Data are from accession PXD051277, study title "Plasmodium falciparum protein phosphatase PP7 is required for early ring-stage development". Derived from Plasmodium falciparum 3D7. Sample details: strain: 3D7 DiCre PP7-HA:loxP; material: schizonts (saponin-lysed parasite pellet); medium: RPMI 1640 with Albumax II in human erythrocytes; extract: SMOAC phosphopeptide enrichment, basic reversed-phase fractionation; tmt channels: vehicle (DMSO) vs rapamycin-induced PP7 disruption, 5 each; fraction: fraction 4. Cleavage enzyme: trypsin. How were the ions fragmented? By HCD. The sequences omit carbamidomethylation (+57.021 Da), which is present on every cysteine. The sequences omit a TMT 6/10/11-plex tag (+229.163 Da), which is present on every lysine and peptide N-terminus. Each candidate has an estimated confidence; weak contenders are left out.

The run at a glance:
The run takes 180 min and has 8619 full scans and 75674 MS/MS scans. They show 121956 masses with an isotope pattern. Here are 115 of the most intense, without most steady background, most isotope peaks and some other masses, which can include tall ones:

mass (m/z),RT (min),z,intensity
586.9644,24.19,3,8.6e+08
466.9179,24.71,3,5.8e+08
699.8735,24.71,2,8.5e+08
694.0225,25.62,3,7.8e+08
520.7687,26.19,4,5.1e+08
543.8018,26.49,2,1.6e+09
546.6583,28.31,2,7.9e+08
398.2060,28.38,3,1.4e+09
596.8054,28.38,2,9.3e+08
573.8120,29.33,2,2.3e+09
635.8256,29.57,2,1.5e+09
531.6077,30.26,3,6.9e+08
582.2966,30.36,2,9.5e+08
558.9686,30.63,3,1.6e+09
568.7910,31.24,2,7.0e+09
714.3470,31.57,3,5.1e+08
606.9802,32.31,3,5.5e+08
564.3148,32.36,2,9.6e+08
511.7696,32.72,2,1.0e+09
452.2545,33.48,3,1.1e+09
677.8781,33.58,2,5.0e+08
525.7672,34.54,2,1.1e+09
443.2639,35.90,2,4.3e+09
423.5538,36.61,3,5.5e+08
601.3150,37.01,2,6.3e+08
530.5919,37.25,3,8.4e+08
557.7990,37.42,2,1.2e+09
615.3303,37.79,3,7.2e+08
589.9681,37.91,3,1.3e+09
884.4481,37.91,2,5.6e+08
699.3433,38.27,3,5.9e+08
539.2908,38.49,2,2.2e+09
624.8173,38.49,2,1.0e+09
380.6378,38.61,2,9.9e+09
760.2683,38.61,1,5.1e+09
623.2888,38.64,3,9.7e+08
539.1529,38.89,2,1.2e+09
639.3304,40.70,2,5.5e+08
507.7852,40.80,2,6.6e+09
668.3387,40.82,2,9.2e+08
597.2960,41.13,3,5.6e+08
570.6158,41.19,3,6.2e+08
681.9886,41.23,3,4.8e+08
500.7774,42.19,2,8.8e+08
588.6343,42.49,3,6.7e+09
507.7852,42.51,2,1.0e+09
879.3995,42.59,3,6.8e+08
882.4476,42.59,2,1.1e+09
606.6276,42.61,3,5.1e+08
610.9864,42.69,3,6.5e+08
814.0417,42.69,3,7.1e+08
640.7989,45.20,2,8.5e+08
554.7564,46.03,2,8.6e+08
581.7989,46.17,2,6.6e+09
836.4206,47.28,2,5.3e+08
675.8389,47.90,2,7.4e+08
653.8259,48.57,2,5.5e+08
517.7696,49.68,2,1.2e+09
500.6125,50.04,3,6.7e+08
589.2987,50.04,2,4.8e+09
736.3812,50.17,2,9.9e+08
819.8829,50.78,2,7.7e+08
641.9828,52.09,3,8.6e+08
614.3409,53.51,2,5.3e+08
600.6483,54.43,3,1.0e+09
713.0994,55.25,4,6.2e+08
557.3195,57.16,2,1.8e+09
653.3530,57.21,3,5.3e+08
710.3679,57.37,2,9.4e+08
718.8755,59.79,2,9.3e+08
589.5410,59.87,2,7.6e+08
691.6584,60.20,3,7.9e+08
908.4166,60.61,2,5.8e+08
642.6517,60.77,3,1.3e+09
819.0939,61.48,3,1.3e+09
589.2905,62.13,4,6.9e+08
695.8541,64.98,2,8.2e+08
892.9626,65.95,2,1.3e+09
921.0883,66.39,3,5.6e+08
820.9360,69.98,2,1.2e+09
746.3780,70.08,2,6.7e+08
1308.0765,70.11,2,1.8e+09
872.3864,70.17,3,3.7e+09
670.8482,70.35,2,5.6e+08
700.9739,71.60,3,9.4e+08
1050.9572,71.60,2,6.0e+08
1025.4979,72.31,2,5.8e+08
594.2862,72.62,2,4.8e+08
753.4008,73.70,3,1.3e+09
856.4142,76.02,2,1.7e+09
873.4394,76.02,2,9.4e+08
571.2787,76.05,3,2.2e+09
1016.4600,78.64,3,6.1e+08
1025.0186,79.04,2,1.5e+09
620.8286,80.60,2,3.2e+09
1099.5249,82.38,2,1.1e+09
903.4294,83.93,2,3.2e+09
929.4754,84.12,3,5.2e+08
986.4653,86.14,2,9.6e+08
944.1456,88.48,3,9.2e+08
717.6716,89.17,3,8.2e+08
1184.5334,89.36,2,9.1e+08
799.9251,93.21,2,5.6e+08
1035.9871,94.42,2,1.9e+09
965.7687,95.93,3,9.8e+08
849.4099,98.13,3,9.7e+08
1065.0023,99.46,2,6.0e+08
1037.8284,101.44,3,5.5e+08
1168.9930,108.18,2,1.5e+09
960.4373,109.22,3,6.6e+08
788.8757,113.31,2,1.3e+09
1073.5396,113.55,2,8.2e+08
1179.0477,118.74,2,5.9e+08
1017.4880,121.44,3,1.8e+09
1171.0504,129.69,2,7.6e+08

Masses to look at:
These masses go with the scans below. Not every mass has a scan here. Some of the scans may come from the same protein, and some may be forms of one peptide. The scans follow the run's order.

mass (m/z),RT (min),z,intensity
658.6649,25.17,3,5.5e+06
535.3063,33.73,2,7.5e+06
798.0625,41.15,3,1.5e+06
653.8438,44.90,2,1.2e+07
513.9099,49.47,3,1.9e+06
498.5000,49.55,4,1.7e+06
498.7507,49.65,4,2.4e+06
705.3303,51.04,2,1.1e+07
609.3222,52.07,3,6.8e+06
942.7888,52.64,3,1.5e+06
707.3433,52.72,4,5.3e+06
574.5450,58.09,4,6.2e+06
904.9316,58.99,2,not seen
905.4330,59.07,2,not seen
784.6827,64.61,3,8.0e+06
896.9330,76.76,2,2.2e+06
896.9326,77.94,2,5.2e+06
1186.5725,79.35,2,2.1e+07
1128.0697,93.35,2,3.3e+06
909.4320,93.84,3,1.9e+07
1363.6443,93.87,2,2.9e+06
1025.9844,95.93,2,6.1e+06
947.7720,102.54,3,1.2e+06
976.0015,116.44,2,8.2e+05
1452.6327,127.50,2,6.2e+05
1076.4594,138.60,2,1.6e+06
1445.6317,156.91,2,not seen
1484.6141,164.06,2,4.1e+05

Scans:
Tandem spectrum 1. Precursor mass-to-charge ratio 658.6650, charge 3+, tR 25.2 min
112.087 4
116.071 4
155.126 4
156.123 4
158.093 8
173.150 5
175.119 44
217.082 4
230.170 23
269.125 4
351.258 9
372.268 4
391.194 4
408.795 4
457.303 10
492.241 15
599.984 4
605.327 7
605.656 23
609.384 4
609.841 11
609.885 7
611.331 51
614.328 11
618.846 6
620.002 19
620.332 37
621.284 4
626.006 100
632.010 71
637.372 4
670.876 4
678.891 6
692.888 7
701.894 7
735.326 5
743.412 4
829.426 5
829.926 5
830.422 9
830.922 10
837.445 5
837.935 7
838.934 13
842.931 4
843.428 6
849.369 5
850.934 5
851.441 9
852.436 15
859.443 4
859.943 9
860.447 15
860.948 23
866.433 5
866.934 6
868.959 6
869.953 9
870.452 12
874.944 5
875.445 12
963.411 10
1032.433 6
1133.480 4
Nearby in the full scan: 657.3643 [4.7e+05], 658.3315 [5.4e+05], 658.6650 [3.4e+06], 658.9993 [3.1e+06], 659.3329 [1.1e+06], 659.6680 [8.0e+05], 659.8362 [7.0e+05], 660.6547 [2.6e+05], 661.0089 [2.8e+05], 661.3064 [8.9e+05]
ID: KRTS(+79.97)NNNETSER - 90% / KRT(+79.97)SNNNETSER - 10%
What each peak is for the leading candidate:
175.119	y_1
391.194	y_3
492.241	y_4
621.284	y_5
735.326	y_6
849.369	y_7
963.411	y_8
372.268	b_2++
620.332	b_6++
158.093	y_1-NH3
1032.433	y_9-H3PO4
1133.480	y_10-H3PO4
457.303	b_4-H3PO4++
611.331	b_6-H2O++
692.888	b_8-H3PO4++
743.412	b_9-H3PO4++
851.441	b_11-H3PO4++
626.006	precursor-H3PO4+++
217.082	int SE
112.087	imm R-NH3
230.170	cleaved tag

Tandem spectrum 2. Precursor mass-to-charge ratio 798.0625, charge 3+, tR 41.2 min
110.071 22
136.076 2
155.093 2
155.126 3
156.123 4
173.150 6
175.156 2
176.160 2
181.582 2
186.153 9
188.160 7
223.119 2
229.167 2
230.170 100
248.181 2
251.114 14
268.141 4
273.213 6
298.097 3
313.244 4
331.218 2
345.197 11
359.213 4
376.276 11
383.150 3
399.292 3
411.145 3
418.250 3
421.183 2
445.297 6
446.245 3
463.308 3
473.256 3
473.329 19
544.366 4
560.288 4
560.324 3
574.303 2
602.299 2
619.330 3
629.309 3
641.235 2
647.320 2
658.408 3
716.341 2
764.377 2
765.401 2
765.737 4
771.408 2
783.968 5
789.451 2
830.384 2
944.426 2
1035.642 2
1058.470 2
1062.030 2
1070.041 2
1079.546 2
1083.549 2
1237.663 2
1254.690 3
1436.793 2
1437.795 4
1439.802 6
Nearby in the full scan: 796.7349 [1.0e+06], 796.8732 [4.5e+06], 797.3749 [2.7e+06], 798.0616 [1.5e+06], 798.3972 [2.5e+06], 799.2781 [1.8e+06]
ID: ENENNNNY(+79.97)GKVDSK - 50% / ENENNNNYGKVDS(+79.97)K - 35%
What each peak is for the leading candidate:
376.276	y_1
463.308	y_2
359.213	b_1
473.256	b_2
602.299	b_3
716.341	b_4
830.384	b_5
944.426	b_6
1058.470	b_7
445.297	y_2-H2O
560.324	y_3-H2O
331.218	a_1
574.303	a_3
765.401	precursor-H3PO4+++
136.076	imm Y
230.170	cleaved tag
765.737	precursor-H3PO4+++ iso1

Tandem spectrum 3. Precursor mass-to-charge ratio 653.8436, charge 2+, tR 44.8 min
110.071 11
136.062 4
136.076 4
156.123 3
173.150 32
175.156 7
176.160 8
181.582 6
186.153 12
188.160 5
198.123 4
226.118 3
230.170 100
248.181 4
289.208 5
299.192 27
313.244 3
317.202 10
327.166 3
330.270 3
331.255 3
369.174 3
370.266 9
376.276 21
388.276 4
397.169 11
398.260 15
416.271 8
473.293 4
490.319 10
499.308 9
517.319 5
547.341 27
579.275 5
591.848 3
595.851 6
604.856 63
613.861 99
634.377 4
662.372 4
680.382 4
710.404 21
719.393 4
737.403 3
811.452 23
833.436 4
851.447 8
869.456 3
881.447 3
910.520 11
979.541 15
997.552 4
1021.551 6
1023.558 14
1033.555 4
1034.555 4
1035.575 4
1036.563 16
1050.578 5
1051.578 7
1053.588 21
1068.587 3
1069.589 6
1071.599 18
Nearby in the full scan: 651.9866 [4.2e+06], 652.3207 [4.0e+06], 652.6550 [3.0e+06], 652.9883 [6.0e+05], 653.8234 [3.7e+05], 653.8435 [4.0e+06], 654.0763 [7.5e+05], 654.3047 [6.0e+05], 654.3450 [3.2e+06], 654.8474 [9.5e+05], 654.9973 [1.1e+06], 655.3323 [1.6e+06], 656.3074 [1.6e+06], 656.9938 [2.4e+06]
ID: S(+79.97)VTYGNK - 99%
What each peak is:
376.276	y_1
490.319	y_2
547.341	y_3
710.404	y_4
811.452	y_5
910.520	y_6
397.169	b_1
473.293	y_2-NH3
398.260	b_2-H3PO4
499.308	b_3-H3PO4
579.275	b_3-H2O
662.372	b_4-H3PO4
719.393	b_5-H3PO4
833.436	b_6-H3PO4
369.174	a_1
604.856	precursor-H3PO4++
136.076	imm Y
230.170	cleaved tag

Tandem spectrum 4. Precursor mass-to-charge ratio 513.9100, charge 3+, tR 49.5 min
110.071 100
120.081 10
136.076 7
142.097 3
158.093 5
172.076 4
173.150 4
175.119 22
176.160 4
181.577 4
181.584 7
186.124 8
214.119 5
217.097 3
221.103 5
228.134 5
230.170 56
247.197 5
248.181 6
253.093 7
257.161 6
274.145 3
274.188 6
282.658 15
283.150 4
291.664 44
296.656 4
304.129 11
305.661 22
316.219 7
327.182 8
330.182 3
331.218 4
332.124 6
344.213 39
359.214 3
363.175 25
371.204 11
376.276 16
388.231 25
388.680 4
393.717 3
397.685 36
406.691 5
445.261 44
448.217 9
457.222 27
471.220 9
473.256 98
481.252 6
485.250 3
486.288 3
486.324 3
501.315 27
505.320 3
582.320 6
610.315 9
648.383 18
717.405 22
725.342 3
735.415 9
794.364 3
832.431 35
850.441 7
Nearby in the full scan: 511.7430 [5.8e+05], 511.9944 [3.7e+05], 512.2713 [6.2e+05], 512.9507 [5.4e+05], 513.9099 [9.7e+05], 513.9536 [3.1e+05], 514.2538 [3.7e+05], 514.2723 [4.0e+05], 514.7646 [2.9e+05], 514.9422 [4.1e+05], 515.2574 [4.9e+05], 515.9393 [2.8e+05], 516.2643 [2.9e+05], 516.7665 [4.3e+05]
ID: NEHDS(+79.97)FINVR - 99%
What each peak is:
175.119	y_1
274.188	y_2
388.231	y_3
501.315	y_4
648.383	y_5
344.213	b_1
473.256	b_2
610.315	b_3
305.661	b_3++
725.342	b_4
363.175	b_4++
158.093	y_1-NH3
257.161	y_2-NH3
371.204	y_3-NH3
717.405	y_6-H3PO4
832.431	y_7-H3PO4
485.250	y_8-H3PO4++
296.656	b_3-H2O++
794.364	b_5-H3PO4
397.685	b_5-H3PO4++
471.220	b_6-H3PO4++
316.219	a_1
445.261	a_2
582.320	a_3
481.252	precursor-H3PO4+++
186.124	int NV-CO
214.119	int NV
228.134	int IN
253.093	int HD
110.071	imm H
120.081	imm F
230.170	cleaved tag

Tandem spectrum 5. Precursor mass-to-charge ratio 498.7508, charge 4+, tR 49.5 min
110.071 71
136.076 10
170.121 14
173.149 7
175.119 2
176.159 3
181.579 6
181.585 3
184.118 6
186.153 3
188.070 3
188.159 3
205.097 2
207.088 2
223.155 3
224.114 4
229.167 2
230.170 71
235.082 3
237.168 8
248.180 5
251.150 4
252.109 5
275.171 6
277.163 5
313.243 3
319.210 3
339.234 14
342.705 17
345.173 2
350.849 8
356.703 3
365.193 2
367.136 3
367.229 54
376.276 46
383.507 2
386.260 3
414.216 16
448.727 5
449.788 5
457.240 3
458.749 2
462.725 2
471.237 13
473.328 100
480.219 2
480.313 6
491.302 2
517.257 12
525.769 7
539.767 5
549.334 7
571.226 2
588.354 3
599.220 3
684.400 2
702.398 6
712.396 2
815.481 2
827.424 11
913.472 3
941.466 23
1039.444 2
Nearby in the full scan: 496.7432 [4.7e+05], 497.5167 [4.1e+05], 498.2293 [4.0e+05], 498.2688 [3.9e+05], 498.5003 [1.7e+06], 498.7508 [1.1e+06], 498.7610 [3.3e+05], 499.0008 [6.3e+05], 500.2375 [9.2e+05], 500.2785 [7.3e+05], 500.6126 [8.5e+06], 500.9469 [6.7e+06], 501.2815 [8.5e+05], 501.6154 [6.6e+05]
ID: HIS(+79.97)YDNHLNDPK with an M+1 precursor - 95%
What each peak is:
376.276	y_1
473.328	y_2
237.168	y_2++
588.354	y_3
702.398	y_4
815.481	y_5
367.229	b_1
184.118	b_1++
480.313	b_2
1039.444	b_6
549.334	b_3-H3PO4
275.171	b_3-H3PO4++
712.396	b_4-H3PO4
356.703	b_4-H3PO4++
827.424	b_5-H3PO4
414.216	b_5-H3PO4++
941.466	b_6-H3PO4
471.237	b_6-H3PO4++
539.767	b_7-H3PO4++
339.234	a_1
223.155	int HL-CO
224.114	int NH-CO
251.150	int HL
252.109	int NH
365.193	int NHL
367.136	int DNH
480.219	int DNHL
110.071	imm H
136.076	imm Y
230.170	cleaved tag

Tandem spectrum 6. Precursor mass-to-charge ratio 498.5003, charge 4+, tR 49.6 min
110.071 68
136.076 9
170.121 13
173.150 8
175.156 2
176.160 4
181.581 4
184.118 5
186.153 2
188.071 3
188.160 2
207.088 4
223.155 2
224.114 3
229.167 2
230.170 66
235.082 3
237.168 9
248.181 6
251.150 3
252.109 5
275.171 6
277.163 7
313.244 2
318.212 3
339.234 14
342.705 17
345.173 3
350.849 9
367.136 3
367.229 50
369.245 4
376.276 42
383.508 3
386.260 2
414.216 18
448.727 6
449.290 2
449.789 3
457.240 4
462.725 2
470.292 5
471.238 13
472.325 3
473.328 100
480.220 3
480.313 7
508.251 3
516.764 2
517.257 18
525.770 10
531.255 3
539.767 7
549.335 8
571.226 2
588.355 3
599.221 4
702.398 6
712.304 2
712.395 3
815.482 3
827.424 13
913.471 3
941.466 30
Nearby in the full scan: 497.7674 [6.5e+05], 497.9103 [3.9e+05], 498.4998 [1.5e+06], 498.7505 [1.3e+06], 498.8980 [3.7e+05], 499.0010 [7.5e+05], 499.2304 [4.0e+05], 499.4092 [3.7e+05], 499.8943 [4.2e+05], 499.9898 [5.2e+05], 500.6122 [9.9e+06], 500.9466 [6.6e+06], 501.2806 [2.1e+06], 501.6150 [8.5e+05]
ID: HIS(+79.97)YDNHLNDPK - 99%
What each peak is:
376.276	y_1
473.328	y_2
237.168	y_2++
588.355	y_3
702.398	y_4
815.482	y_5
367.229	b_1
184.118	b_1++
480.313	b_2
549.335	b_3-H3PO4
275.171	b_3-H3PO4++
712.395	b_4-H3PO4
827.424	b_5-H3PO4
414.216	b_5-H3PO4++
941.466	b_6-H3PO4
471.238	b_6-H3PO4++
539.767	b_7-H3PO4++
339.234	a_1
223.155	int HL-CO
224.114	int NH-CO
251.150	int HL
252.109	int NH
367.136	int DNH
480.220	int DNHL
110.071	imm H
136.076	imm Y
230.170	cleaved tag

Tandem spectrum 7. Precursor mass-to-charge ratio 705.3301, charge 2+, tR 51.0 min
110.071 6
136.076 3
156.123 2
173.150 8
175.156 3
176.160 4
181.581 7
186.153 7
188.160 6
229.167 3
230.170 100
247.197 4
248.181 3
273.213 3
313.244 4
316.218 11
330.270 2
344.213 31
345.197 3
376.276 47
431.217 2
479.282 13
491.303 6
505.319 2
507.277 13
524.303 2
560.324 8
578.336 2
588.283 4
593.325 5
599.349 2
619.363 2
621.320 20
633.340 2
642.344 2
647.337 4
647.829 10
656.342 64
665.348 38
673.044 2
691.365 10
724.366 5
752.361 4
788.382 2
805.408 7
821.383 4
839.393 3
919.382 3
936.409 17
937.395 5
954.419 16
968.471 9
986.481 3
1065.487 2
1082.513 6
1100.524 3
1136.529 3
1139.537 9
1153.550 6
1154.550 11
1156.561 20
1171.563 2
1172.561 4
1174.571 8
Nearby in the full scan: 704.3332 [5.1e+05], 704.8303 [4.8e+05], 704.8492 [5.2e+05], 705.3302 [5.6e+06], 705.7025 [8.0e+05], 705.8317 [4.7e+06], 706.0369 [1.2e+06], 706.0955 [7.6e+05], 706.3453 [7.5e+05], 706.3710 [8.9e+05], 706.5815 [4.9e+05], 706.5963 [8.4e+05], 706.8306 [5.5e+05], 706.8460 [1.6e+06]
ID: NYNMS(+79.97)DK - 95%
What each peak is:
376.276	y_1
491.303	y_2
344.213	b_1
507.277	b_2
621.320	b_3
752.361	b_4
560.324	y_3-H3PO4
691.365	y_4-H3PO4
805.408	y_5-H3PO4
968.471	y_6-H3PO4
821.383	b_5-H3PO4
936.409	b_6-H3PO4
316.218	a_1
479.282	a_2
593.325	a_3
724.366	a_4
656.342	precursor-H3PO4++
136.076	imm Y
230.170	cleaved tag

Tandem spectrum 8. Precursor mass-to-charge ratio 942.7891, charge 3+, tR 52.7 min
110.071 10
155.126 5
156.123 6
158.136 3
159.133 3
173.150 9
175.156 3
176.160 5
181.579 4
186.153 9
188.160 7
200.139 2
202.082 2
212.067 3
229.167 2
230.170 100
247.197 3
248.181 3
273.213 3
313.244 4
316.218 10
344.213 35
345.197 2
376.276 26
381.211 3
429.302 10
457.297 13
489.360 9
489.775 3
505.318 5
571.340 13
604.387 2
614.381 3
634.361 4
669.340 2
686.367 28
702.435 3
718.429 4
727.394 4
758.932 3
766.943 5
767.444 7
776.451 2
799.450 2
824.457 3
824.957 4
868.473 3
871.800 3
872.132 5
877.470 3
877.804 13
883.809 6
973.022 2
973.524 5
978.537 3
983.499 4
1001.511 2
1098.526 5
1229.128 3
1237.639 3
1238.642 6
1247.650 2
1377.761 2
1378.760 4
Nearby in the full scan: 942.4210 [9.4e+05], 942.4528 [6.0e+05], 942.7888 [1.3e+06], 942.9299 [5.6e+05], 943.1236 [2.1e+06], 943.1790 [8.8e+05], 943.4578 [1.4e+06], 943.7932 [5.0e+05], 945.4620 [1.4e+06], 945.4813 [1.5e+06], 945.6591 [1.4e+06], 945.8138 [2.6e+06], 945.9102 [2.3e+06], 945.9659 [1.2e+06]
ID: NLNDIS(+79.97)DDNKT(+79.97)STREEK - 90%
What each peak is:
376.276	y_1
505.318	y_2
634.361	y_3
978.537	y_6
489.775	y_6++
344.213	b_1
457.297	b_2
571.340	b_3
686.367	b_4
799.450	b_5
766.943	y_9-H3PO4++
824.457	y_10-H3PO4++
669.340	b_4-NH3
868.473	b_6-H3PO4
983.499	b_7-H3PO4
1098.526	b_8-H3PO4
316.218	a_1
429.302	a_2
230.170	cleaved tag
767.444	y_9-H3PO4++ iso1
824.957	y_10-H3PO4++ iso1

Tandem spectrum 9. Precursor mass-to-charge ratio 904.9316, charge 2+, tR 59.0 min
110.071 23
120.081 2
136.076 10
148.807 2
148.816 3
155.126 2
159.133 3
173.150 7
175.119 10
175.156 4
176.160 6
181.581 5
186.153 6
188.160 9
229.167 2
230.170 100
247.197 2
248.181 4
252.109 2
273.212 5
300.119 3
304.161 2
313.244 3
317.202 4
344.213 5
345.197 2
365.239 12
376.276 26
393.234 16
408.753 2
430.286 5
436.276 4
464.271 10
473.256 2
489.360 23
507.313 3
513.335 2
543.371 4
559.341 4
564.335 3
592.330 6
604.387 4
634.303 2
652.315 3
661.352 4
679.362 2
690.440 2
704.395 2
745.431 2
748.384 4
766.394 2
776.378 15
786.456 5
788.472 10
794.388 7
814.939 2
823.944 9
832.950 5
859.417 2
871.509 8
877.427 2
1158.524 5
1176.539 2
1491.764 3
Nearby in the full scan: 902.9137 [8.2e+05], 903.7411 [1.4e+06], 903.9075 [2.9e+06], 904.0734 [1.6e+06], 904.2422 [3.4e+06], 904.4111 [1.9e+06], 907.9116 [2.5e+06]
ID: YAQSDM(+15.99)PS(+79.97)DIK - 60% / YAQS(+79.97)DM(+15.99)PSDIK - 35%
What each peak is for the leading candidate:
376.276	y_1
489.360	y_2
604.387	y_3
393.234	b_1
464.271	b_2
592.330	b_3
679.362	b_4
794.388	b_5
661.352	b_4-H2O
776.378	b_5-H2O
877.427	b_6-CH4SO
365.239	a_1
436.276	a_2
564.335	a_3
766.394	a_5
136.076	imm Y
230.170	cleaved tag

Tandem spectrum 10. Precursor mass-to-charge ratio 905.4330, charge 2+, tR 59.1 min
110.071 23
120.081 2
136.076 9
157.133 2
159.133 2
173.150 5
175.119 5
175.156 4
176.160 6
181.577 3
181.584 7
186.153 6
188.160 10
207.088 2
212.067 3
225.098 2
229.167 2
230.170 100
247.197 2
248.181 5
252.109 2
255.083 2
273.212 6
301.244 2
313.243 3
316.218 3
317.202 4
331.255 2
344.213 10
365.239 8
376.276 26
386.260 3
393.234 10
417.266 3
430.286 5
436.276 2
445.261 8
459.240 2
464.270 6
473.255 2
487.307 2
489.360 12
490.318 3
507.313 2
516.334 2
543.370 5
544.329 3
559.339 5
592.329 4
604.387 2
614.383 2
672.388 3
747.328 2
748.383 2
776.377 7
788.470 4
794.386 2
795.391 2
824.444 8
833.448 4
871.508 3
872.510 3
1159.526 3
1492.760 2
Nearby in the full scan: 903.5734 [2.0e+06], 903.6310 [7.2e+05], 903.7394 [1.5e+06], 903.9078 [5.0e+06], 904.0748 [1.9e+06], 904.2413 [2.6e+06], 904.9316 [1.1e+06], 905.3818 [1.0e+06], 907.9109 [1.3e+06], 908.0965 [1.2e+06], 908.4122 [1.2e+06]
ID: YAQS(+79.97)DM(+15.99)PSDIK with an M+1 precursor - 70% / YAQSDM(+15.99)PS(+79.97)DIK with an M+1 precursor - 10%
What each peak is for the leading candidate:
376.276	y_1
489.360	y_2
604.387	y_3
788.470	y_5
393.234	b_1
464.270	b_2
592.329	b_3
871.508	y_6-CH4SO
776.377	b_5-H3PO4
365.239	a_1
436.276	a_2
136.076	imm Y
230.170	cleaved tag
872.510	y_6-CH4SO iso1

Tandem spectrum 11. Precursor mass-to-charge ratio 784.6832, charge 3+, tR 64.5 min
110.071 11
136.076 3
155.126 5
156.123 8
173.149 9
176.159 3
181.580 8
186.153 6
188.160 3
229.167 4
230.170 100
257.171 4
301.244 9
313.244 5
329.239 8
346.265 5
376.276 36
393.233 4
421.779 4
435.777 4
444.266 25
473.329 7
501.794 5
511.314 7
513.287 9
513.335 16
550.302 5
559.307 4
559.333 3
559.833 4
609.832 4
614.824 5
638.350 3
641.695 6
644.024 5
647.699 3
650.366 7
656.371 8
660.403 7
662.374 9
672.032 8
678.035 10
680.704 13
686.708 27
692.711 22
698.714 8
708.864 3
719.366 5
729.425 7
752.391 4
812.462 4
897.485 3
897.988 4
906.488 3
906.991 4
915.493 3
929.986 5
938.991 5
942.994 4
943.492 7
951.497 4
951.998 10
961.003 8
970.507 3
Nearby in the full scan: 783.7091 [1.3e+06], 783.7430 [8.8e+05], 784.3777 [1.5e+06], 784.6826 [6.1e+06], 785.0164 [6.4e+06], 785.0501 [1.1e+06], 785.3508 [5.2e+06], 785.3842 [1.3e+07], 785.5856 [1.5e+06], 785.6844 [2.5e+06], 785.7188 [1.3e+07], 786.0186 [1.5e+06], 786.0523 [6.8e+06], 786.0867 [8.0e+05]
ID: VDS(+79.97)KCSET(+79.97)S(+79.97)FHK - 80% / VDS(+79.97)KCS(+79.97)ETS(+79.97)FHK - 15%
What each peak is for the leading candidate:
376.276	y_1
513.335	y_2
257.171	y_2++
660.403	y_3
329.239	b_1
444.266	b_2
729.425	y_4-H3PO4
513.287	b_3-H3PO4
951.497	b_4-NH3
435.777	b_4-H3PO4++
559.307	b_6-H3PO4++
301.244	a_1
110.071	imm H
230.170	cleaved tag

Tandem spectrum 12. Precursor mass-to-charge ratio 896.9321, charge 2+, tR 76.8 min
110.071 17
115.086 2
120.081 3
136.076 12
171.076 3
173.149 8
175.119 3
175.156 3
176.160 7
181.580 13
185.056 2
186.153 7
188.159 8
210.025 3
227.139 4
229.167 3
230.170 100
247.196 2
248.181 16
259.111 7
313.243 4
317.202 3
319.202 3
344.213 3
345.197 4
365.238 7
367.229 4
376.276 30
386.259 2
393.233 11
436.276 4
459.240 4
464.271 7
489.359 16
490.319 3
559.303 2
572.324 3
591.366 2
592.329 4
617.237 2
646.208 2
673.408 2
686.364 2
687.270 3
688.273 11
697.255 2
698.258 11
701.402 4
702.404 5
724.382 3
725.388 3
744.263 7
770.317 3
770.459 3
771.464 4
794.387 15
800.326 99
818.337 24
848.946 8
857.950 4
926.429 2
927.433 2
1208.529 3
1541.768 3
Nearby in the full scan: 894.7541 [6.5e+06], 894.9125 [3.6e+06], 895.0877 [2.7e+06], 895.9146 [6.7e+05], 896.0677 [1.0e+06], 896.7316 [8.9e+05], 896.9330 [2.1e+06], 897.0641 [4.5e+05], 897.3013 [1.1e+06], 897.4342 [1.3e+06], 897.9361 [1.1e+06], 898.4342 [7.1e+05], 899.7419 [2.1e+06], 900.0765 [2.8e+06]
ID: YAQSDMPS(+79.97)DIK - 99%
What each peak is:
376.276	y_1
489.359	y_2
393.233	b_1
464.271	b_2
592.329	b_3
794.387	b_5
673.408	y_4-H3PO4
770.459	y_5-H3PO4
365.238	a_1
436.276	a_2
136.076	imm Y
230.170	cleaved tag

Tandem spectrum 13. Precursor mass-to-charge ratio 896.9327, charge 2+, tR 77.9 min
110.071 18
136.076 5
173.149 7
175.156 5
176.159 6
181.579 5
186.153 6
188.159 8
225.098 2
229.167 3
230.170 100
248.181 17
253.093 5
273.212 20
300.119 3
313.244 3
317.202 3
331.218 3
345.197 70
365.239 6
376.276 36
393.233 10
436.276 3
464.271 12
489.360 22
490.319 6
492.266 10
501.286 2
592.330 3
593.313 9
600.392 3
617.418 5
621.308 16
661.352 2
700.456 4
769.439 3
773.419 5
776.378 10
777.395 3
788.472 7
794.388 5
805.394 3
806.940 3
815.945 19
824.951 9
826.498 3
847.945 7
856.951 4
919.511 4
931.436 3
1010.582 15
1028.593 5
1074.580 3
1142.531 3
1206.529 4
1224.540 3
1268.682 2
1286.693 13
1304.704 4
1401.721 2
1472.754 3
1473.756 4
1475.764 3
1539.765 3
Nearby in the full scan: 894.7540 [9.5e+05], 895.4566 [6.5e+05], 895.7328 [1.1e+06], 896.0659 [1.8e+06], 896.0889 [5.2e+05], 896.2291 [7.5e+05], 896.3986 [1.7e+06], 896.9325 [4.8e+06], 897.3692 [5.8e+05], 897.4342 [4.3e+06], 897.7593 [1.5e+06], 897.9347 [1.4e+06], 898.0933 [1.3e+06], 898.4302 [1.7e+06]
Same precursor as scan 12. A modification may sit on another residue here, which would move the fragments between the two sites. Recurring here: scan 12's b_1, b_2, b_3, y_1 and y_2.
ID: YAQS(+79.97)DMPSDIK - 99%
What each peak is:
376.276	y_1
489.360	y_2
788.472	y_5
919.511	y_6
393.233	b_1
464.271	b_2
592.330	b_3
661.352	b_4-H3PO4
776.378	b_5-H3PO4
1206.529	b_9-H3PO4
365.239	a_1
436.276	a_2
847.945	precursor-H3PO4++
300.119	int PSD
136.076	imm Y
230.170	cleaved tag

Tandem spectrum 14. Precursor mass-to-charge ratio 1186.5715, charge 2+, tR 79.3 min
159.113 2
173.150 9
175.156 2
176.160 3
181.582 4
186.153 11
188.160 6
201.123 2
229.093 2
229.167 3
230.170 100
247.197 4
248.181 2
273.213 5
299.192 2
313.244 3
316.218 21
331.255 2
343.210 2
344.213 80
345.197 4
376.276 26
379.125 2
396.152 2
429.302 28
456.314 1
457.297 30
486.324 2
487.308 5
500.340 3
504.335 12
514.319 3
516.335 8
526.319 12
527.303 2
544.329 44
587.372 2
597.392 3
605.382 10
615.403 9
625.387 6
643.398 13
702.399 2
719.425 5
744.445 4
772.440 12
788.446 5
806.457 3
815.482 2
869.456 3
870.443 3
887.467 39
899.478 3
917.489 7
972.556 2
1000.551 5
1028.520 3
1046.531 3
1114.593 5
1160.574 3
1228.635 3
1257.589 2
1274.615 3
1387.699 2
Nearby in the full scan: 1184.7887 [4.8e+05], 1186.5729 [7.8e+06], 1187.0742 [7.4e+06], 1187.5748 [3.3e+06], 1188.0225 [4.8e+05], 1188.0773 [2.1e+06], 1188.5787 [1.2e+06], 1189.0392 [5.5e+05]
ID: NISVEDLNNEES(+79.97)NTQK - 99%
What each peak is:
376.276	y_1
504.335	y_2
605.382	y_3
719.425	y_4
344.213	b_1
457.297	b_2
544.329	b_3
643.398	b_4
772.440	b_5
887.467	b_6
1000.551	b_7
1114.593	b_8
1228.635	b_9
486.324	y_2-H2O
487.308	y_2-NH3
587.372	y_3-H2O
702.399	y_4-NH3
788.446	y_5-H3PO4
917.489	y_6-H3PO4
1046.531	y_7-H3PO4
1160.574	y_8-H3PO4
1274.615	y_9-H3PO4
1387.699	y_10-H3PO4
526.319	b_3-H2O
527.303	b_3-NH3
625.387	b_4-H2O
869.456	b_6-H2O
870.443	b_6-NH3
316.218	a_1
429.302	a_2
516.335	a_3
615.403	a_4
744.445	a_5
972.556	a_7
201.123	int IS
229.093	int NN
230.170	cleaved tag

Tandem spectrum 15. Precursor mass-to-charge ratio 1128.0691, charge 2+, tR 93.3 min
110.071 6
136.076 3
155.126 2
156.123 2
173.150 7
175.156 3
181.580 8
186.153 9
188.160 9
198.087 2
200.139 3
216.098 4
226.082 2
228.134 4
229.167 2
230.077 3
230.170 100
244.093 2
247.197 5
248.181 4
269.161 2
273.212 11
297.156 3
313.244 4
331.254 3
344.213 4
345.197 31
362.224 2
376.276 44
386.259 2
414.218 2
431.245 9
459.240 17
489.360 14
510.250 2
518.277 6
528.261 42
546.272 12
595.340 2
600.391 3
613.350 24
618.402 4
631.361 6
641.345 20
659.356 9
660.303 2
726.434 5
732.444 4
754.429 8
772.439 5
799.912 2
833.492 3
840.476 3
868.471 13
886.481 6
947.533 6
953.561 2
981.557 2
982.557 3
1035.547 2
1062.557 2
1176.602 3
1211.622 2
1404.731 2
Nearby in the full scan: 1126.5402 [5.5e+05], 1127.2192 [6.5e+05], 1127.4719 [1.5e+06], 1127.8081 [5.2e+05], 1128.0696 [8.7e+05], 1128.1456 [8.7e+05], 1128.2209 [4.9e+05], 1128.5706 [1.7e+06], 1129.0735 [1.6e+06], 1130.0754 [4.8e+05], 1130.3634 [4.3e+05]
ID: DNS(+79.97)IININDNTNEIK - 99%
What each peak is:
376.276	y_1
489.360	y_2
618.402	y_3
732.444	y_4
833.492	y_5
947.533	y_6
1062.557	y_7
1176.602	y_8
345.197	b_1
459.240	b_2
600.391	y_3-H2O
528.261	b_3-H3PO4
641.345	b_4-H3PO4
754.429	b_5-H3PO4
868.471	b_6-H3PO4
981.557	b_7-H3PO4
431.245	a_2
198.087	int NT-H2O
200.139	int IN-CO
216.098	int NT
226.082	int NE-H2O
228.134	int IN
230.077	int ND
244.093	int NE
230.170	cleaved tag

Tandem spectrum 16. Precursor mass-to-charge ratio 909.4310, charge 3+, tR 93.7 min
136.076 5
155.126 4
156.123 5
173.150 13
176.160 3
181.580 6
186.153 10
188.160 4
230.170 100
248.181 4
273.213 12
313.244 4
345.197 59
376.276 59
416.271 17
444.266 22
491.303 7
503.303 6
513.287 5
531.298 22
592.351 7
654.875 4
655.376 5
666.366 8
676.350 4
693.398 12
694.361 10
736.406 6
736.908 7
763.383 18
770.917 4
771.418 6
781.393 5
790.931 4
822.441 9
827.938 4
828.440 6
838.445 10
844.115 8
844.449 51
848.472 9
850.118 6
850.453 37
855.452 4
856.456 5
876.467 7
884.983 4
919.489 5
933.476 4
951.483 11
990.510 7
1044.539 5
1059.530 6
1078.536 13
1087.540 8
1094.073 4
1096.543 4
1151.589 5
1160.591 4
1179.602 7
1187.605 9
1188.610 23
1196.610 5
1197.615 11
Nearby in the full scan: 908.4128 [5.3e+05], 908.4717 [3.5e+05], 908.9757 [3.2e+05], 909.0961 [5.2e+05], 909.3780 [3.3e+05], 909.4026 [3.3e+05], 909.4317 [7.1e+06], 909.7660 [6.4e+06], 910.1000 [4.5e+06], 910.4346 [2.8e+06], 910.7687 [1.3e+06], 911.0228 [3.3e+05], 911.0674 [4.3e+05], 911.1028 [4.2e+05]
ID: DVSYS(+79.97)INS(+79.97)YKEETTDK - 99%
What each peak is:
376.276	y_1
491.303	y_2
592.351	y_3
693.398	y_4
822.441	y_5
951.483	y_6
654.875	y_7++
736.406	y_8++
933.476	y_11++
345.197	b_1
444.266	b_2
531.298	b_3
694.361	b_4
770.917	y_9-H3PO4++
827.938	y_10-H3PO4++
513.287	b_3-H2O
676.350	b_4-H2O
763.383	b_5-H3PO4
876.467	b_6-H3PO4
990.510	b_7-H3PO4
416.271	a_2
503.303	a_3
666.366	a_4
136.076	imm Y
230.170	cleaved tag
655.376	y_7++ iso1
736.908	y_8++ iso1
771.418	y_9-H3PO4++ iso1
828.440	y_10-H3PO4++ iso1

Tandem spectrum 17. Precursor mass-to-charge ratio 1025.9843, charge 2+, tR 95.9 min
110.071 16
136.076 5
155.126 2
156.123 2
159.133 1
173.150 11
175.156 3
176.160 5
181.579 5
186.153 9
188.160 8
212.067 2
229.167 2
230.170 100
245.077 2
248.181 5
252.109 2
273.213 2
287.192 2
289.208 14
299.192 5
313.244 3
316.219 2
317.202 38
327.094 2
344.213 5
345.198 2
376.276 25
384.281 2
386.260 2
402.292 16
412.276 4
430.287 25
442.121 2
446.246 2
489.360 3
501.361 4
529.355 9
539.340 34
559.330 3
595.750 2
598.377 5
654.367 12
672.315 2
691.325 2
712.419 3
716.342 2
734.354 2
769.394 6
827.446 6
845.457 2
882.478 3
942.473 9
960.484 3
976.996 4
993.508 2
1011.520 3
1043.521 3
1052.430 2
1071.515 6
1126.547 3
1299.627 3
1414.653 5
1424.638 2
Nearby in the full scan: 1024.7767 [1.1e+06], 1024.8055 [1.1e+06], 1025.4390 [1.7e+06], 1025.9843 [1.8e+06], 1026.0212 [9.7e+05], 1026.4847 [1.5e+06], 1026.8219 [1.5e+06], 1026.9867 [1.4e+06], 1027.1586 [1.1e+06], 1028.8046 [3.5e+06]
ID: SLVS(+79.97)NDDEIDDYK - 99%
What each peak is:
376.276	y_1
539.340	y_2
654.367	y_3
769.394	y_4
882.478	y_5
1011.520	y_6
1126.547	y_7
317.202	b_1
430.287	b_2
529.355	b_3
993.508	y_6-H2O
1424.638	y_10-H3PO4
412.276	b_2-H2O
598.377	b_4-H3PO4
712.419	b_5-H3PO4
827.446	b_6-H3PO4
942.473	b_7-H3PO4
1071.515	b_8-H3PO4
1299.627	b_10-H3PO4
1414.653	b_11-H3PO4
289.208	a_1
402.292	a_2
501.361	a_3
976.996	precursor-H3PO4++
245.077	int DE
136.076	imm Y
230.170	cleaved tag

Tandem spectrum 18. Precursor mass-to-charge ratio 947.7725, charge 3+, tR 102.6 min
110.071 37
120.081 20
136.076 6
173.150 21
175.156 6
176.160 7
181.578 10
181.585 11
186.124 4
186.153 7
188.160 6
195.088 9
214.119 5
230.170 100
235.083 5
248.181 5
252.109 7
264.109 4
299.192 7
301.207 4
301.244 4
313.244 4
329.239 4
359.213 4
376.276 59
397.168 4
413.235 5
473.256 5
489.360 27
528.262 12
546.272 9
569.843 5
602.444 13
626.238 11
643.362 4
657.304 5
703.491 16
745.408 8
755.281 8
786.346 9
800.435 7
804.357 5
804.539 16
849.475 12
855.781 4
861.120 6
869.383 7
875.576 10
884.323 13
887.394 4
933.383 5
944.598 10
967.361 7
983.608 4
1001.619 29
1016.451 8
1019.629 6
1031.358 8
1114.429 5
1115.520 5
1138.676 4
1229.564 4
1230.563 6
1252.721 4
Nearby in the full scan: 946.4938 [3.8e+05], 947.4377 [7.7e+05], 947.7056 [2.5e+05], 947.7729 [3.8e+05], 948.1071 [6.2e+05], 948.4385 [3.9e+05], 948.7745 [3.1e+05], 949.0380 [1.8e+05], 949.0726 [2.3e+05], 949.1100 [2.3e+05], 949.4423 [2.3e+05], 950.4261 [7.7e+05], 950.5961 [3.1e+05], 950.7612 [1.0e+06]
ID: S(+79.97)NDEEM(+15.99)FVNVNHGS(+79.97)ATTLLK with an M+1 precursor - 98%
What each peak is:
376.276	y_1
489.360	y_2
602.444	y_3
703.491	y_4
804.539	y_5
875.576	y_6
397.168	b_1
626.238	b_3
755.281	b_4
884.323	b_5
1031.358	b_6
944.598	y_7-H3PO4
1001.619	y_8-H3PO4
1138.676	y_9-H3PO4
569.843	y_9-H3PO4++
1252.721	y_10-H3PO4
413.235	b_2-H3PO4
528.262	b_3-H3PO4
657.304	b_4-H3PO4
786.346	b_5-H3PO4
933.383	b_6-H3PO4
967.361	b_6-CH4SO
1114.429	b_7-CH4SO
186.124	int VN-CO
195.088	int HG
214.119	int VN
252.109	int NH
110.071	imm H
120.081	imm F
230.170	cleaved tag

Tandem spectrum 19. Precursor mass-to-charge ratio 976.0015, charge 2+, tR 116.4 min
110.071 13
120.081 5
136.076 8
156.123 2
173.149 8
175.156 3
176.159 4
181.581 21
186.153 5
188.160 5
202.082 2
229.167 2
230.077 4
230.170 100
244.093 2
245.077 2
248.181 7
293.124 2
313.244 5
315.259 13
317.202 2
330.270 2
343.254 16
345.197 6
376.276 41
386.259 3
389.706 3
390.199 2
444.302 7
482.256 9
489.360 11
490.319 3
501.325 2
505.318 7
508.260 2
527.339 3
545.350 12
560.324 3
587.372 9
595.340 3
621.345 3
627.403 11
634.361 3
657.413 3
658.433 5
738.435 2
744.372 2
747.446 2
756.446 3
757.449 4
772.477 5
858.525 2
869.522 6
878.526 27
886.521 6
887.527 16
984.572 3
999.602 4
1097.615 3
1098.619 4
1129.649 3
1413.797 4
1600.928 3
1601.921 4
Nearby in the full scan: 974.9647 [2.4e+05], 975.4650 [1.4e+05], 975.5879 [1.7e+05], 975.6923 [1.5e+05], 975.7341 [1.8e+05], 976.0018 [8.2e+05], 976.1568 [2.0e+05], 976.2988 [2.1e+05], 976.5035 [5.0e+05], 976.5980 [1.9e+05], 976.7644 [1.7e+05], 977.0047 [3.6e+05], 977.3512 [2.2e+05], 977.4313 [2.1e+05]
ID: ITTINNIES(+79.97)S(+79.97)IK - 99%
What each peak is:
376.276	y_1
489.360	y_2
343.254	b_1
444.302	b_2
545.350	b_3
658.433	b_4
772.477	b_5
886.521	b_6
999.602	b_7
527.339	b_3-H2O
315.259	a_1
858.525	a_6
230.170	cleaved tag

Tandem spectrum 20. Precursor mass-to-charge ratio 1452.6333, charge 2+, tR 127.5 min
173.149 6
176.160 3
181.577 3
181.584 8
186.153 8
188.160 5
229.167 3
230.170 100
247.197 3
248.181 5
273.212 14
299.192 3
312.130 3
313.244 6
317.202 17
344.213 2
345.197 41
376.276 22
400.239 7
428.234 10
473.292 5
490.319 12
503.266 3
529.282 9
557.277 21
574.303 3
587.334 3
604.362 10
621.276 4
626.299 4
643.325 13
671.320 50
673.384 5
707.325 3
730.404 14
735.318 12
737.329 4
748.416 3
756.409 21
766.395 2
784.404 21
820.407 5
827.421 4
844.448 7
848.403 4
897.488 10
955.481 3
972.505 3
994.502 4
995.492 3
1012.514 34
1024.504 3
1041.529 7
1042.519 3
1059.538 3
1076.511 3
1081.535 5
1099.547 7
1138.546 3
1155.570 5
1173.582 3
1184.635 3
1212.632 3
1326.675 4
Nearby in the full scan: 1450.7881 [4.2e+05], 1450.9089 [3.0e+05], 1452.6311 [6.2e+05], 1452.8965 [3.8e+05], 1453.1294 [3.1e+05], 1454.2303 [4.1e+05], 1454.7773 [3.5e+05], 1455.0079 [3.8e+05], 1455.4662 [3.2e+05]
ID: DM(+15.99)ENILDS(+79.97)LNYNSQNGS(+79.97)NNK - 85% / DM(+15.99)ENILDSLNY(+79.97)NSQNGS(+79.97)NNK - 15%
What each peak is for the leading candidate:
376.276	y_1
490.319	y_2
604.362	y_3
345.197	b_1
621.276	b_3
735.318	b_4
848.403	b_5
1076.511	b_7
473.292	y_2-NH3
587.334	y_3-NH3
673.384	y_4-H3PO4
730.404	y_5-H3PO4
844.448	y_6-H3PO4
972.505	y_7-H3PO4
1059.538	y_8-H3PO4
1173.582	y_9-H3PO4
428.234	b_2-CH4SO
557.277	b_3-CH4SO
671.320	b_4-CH4SO
784.404	b_5-CH4SO
897.488	b_6-CH4SO
1012.514	b_7-CH4SO
317.202	a_1
707.325	a_4
820.407	a_5
230.170	cleaved tag

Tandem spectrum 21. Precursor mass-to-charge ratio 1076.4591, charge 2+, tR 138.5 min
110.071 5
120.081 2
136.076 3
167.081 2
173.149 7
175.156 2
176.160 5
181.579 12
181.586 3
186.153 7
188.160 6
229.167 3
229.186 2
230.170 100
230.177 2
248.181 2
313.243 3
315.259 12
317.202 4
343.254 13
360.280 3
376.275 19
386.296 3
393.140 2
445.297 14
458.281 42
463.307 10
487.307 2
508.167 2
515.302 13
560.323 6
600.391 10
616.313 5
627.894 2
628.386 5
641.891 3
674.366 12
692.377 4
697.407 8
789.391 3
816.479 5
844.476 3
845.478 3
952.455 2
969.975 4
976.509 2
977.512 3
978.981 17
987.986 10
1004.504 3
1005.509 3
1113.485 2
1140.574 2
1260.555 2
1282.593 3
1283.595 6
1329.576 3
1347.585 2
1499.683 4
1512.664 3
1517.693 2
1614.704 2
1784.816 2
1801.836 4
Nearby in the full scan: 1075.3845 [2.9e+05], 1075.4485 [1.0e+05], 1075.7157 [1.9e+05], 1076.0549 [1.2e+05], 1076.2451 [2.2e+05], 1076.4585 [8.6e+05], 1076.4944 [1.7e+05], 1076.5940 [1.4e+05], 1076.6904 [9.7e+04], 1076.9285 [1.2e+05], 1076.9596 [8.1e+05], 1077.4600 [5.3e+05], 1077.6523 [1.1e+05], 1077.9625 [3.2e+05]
ID: LDGLS(+79.97)FCYDNDS(+79.97)K - 99%
What each peak is:
376.275	y_1
343.254	b_1
458.281	b_2
515.302	b_3
628.386	b_4
445.297	y_2-H3PO4
560.323	y_3-H3PO4
674.366	y_4-H3PO4
789.391	y_5-H3PO4
952.455	y_6-H3PO4
697.407	b_5-H3PO4
844.476	b_6-H3PO4
1004.504	b_7-H3PO4
1282.593	b_9-H3PO4
315.259	a_1
487.307	a_3
600.391	a_4
393.140	int YDN
508.167	int YDND
120.081	imm F
136.076	imm Y
230.170	cleaved tag
1005.509	b_7-H3PO4 iso1

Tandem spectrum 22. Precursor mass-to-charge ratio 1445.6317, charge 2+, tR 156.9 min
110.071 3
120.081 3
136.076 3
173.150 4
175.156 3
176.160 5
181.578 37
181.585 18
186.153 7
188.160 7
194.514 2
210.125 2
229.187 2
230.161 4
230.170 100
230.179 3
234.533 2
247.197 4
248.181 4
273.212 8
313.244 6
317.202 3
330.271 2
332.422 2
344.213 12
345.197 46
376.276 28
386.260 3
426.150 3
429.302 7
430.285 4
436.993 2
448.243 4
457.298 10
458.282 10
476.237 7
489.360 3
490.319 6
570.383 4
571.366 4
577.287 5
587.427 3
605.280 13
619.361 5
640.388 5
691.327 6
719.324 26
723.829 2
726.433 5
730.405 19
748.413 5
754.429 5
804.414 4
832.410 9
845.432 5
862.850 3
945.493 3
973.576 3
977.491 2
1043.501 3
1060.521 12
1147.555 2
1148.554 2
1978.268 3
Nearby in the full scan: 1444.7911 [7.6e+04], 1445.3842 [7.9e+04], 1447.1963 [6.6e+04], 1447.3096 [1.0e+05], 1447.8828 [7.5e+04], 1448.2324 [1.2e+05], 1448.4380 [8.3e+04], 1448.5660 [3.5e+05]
ID: DMENILDSLNY(+79.97)NS(+79.97)QNGSNNK with an M+2 precursor - 40% / DMENILDSLNY(+79.97)NS(+79.97)QN(+0.98)GSNNK with an M+1 precursor - 15% / DMENILDSLNYNS(+79.97)QNGS(+79.97)NNK with an M+2 precursor - 15% / DMENILDS(+79.97)LNYNS(+79.97)QNGSNNK with an M+2 precursor - 10%
What each peak is for the leading candidate:
376.276	y_1
490.319	y_2
748.413	y_5
345.197	b_1
476.237	b_2
605.280	b_3
719.324	b_4
832.410	b_5
945.493	b_6
1060.521	b_7
1147.555	b_8
730.405	y_5-H2O
845.432	y_6-NH3
862.850	y_12-NH3++
1043.501	b_7-NH3
317.202	a_1
448.243	a_2
577.287	a_3
691.327	a_4
804.414	a_5
136.076	imm Y
230.170	cleaved tag
1148.554	b_8 iso1

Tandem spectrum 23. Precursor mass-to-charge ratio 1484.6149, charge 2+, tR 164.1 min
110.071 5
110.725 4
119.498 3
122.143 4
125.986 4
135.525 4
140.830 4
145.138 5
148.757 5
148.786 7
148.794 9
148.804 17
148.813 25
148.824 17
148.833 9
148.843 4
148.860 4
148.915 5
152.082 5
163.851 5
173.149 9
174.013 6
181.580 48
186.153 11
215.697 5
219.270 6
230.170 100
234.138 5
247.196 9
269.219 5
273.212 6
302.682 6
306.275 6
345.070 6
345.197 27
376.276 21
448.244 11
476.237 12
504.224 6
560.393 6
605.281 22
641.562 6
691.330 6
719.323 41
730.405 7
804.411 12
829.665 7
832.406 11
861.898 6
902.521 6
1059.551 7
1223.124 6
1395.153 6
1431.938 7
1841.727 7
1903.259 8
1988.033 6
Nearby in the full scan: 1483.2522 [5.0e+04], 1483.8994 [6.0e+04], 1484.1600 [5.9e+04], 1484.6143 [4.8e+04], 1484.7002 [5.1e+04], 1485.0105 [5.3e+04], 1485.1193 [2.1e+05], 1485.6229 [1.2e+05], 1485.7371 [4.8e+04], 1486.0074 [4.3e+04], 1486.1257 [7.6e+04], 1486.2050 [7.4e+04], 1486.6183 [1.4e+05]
ID: DMENILDS(+79.97)LNY(+79.97)NSQNGS(+79.97)NNK - 55% / DMENILDS(+79.97)LNYNS(+79.97)QNGS(+79.97)NNK - 25% / DMENILDSLNY(+79.97)NS(+79.97)QNGS(+79.97)NNK - 5%
What each peak is for the leading candidate:
376.276	y_1
345.197	b_1
476.237	b_2
605.281	b_3
719.323	b_4
832.406	b_5
730.405	y_5-H3PO4
448.244	a_2
691.330	a_4
804.411	a_5
230.170	cleaved tag

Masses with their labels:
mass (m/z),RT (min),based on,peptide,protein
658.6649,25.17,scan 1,KRTS(+79.97)NNNETSER (site uncertain),Uncharacterized protein (Q8IIE1)
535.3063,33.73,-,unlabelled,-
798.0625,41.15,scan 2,ENENNNNY(+79.97)GKVDSK (site uncertain),Uncharacterized protein (Q8IIE1)
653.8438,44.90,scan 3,S(+79.97)VTYGNK,Uncharacterized protein (Q8IIE1)
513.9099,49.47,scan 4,NEHDS(+79.97)FINVR,Uncharacterized protein (Q8IIE1)
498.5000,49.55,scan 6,HIS(+79.97)YDNHLNDPK,Uncharacterized protein (Q8IIE1)
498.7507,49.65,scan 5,HIS(+79.97)YDNHLNDPK with an M+1 precursor,Uncharacterized protein (Q8IIE1)
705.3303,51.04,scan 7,NYNMS(+79.97)DK,Uncharacterized protein (Q8IIE1)
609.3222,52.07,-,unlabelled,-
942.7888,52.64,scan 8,NLNDIS(+79.97)DDNKT(+79.97)STREEK,Uncharacterized protein (Q8IIE1)
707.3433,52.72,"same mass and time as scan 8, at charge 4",NLNDIS(+79.97)DDNKT(+79.97)STREEK,Uncharacterized protein (Q8IIE1)
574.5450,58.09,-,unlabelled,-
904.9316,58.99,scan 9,YAQSDM(+15.99)PS(+79.97)DIK (site uncertain),Uncharacterized protein (Q8IIE1)
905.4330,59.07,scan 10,YAQS(+79.97)DM(+15.99)PSDIK with an M+1 precursor (uncertain),"Uncharacterized protein (Q8IIE1), if the peptide is right"
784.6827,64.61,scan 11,VDS(+79.97)KCSET(+79.97)S(+79.97)FHK (site uncertain),Uncharacterized protein (Q8IIE1)
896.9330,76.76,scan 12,YAQSDMPS(+79.97)DIK,Uncharacterized protein (Q8IIE1)
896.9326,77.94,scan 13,YAQS(+79.97)DMPSDIK,Uncharacterized protein (Q8IIE1)
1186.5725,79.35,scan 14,NISVEDLNNEES(+79.97)NTQK,Uncharacterized protein (Q8IIE1)
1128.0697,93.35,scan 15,DNS(+79.97)IININDNTNEIK,Uncharacterized protein (Q8IIE1)
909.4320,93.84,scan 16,DVSYS(+79.97)INS(+79.97)YKEETTDK,Uncharacterized protein (Q8IIE1)
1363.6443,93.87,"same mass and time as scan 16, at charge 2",DVSYS(+79.97)INS(+79.97)YKEETTDK,Uncharacterized protein (Q8IIE1)
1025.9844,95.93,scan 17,SLVS(+79.97)NDDEIDDYK,Uncharacterized protein (Q8IIE1)
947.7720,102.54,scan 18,S(+79.97)NDEEM(+15.99)FVNVNHGS(+79.97)ATTLLK with an M+1 precursor,Uncharacterized protein (Q8IIE1)
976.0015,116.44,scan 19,ITTINNIES(+79.97)S(+79.97)IK,Uncharacterized protein (Q8IIE1)
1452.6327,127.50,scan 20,DM(+15.99)ENILDS(+79.97)LNYNSQNGS(+79.97)NNK (site uncertain),Uncharacterized protein (Q8IIE1)
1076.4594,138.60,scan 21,LDGLS(+79.97)FCYDNDS(+79.97)K,Uncharacterized protein (Q8IIE1)
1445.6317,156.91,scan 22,DMENILDSLNY(+79.97)NS(+79.97)QNGSNNK with an M+2 precursor (only a guess),"Uncharacterized protein (Q8IIE1), if the peptide is right"
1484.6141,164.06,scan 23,DMENILDS(+79.97)LNY(+79.97)NSQNGS(+79.97)NNK (site uncertain),Uncharacterized protein (Q8IIE1)

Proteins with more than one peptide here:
- Scans 1, 2, 3, 4, 5, 6, 7, 8, 9, 11, 12, 13, 14, 15, 16, 17, 18, 19, 20, 21 and 23: 17 peptides of Uncharacterized protein (PF3D7_1122500, Q8IIE1). These scans cover residues 11-22, 89-104, 236-248, 319-331, 364-370, 703-709, 886-897, 967-988, 1082-1113, 1167-1193, 1210-1229, 1239-1253, 1255-1265 and 1383-1398 of its 1956 residues. Scans 10 and 22 may belong here too.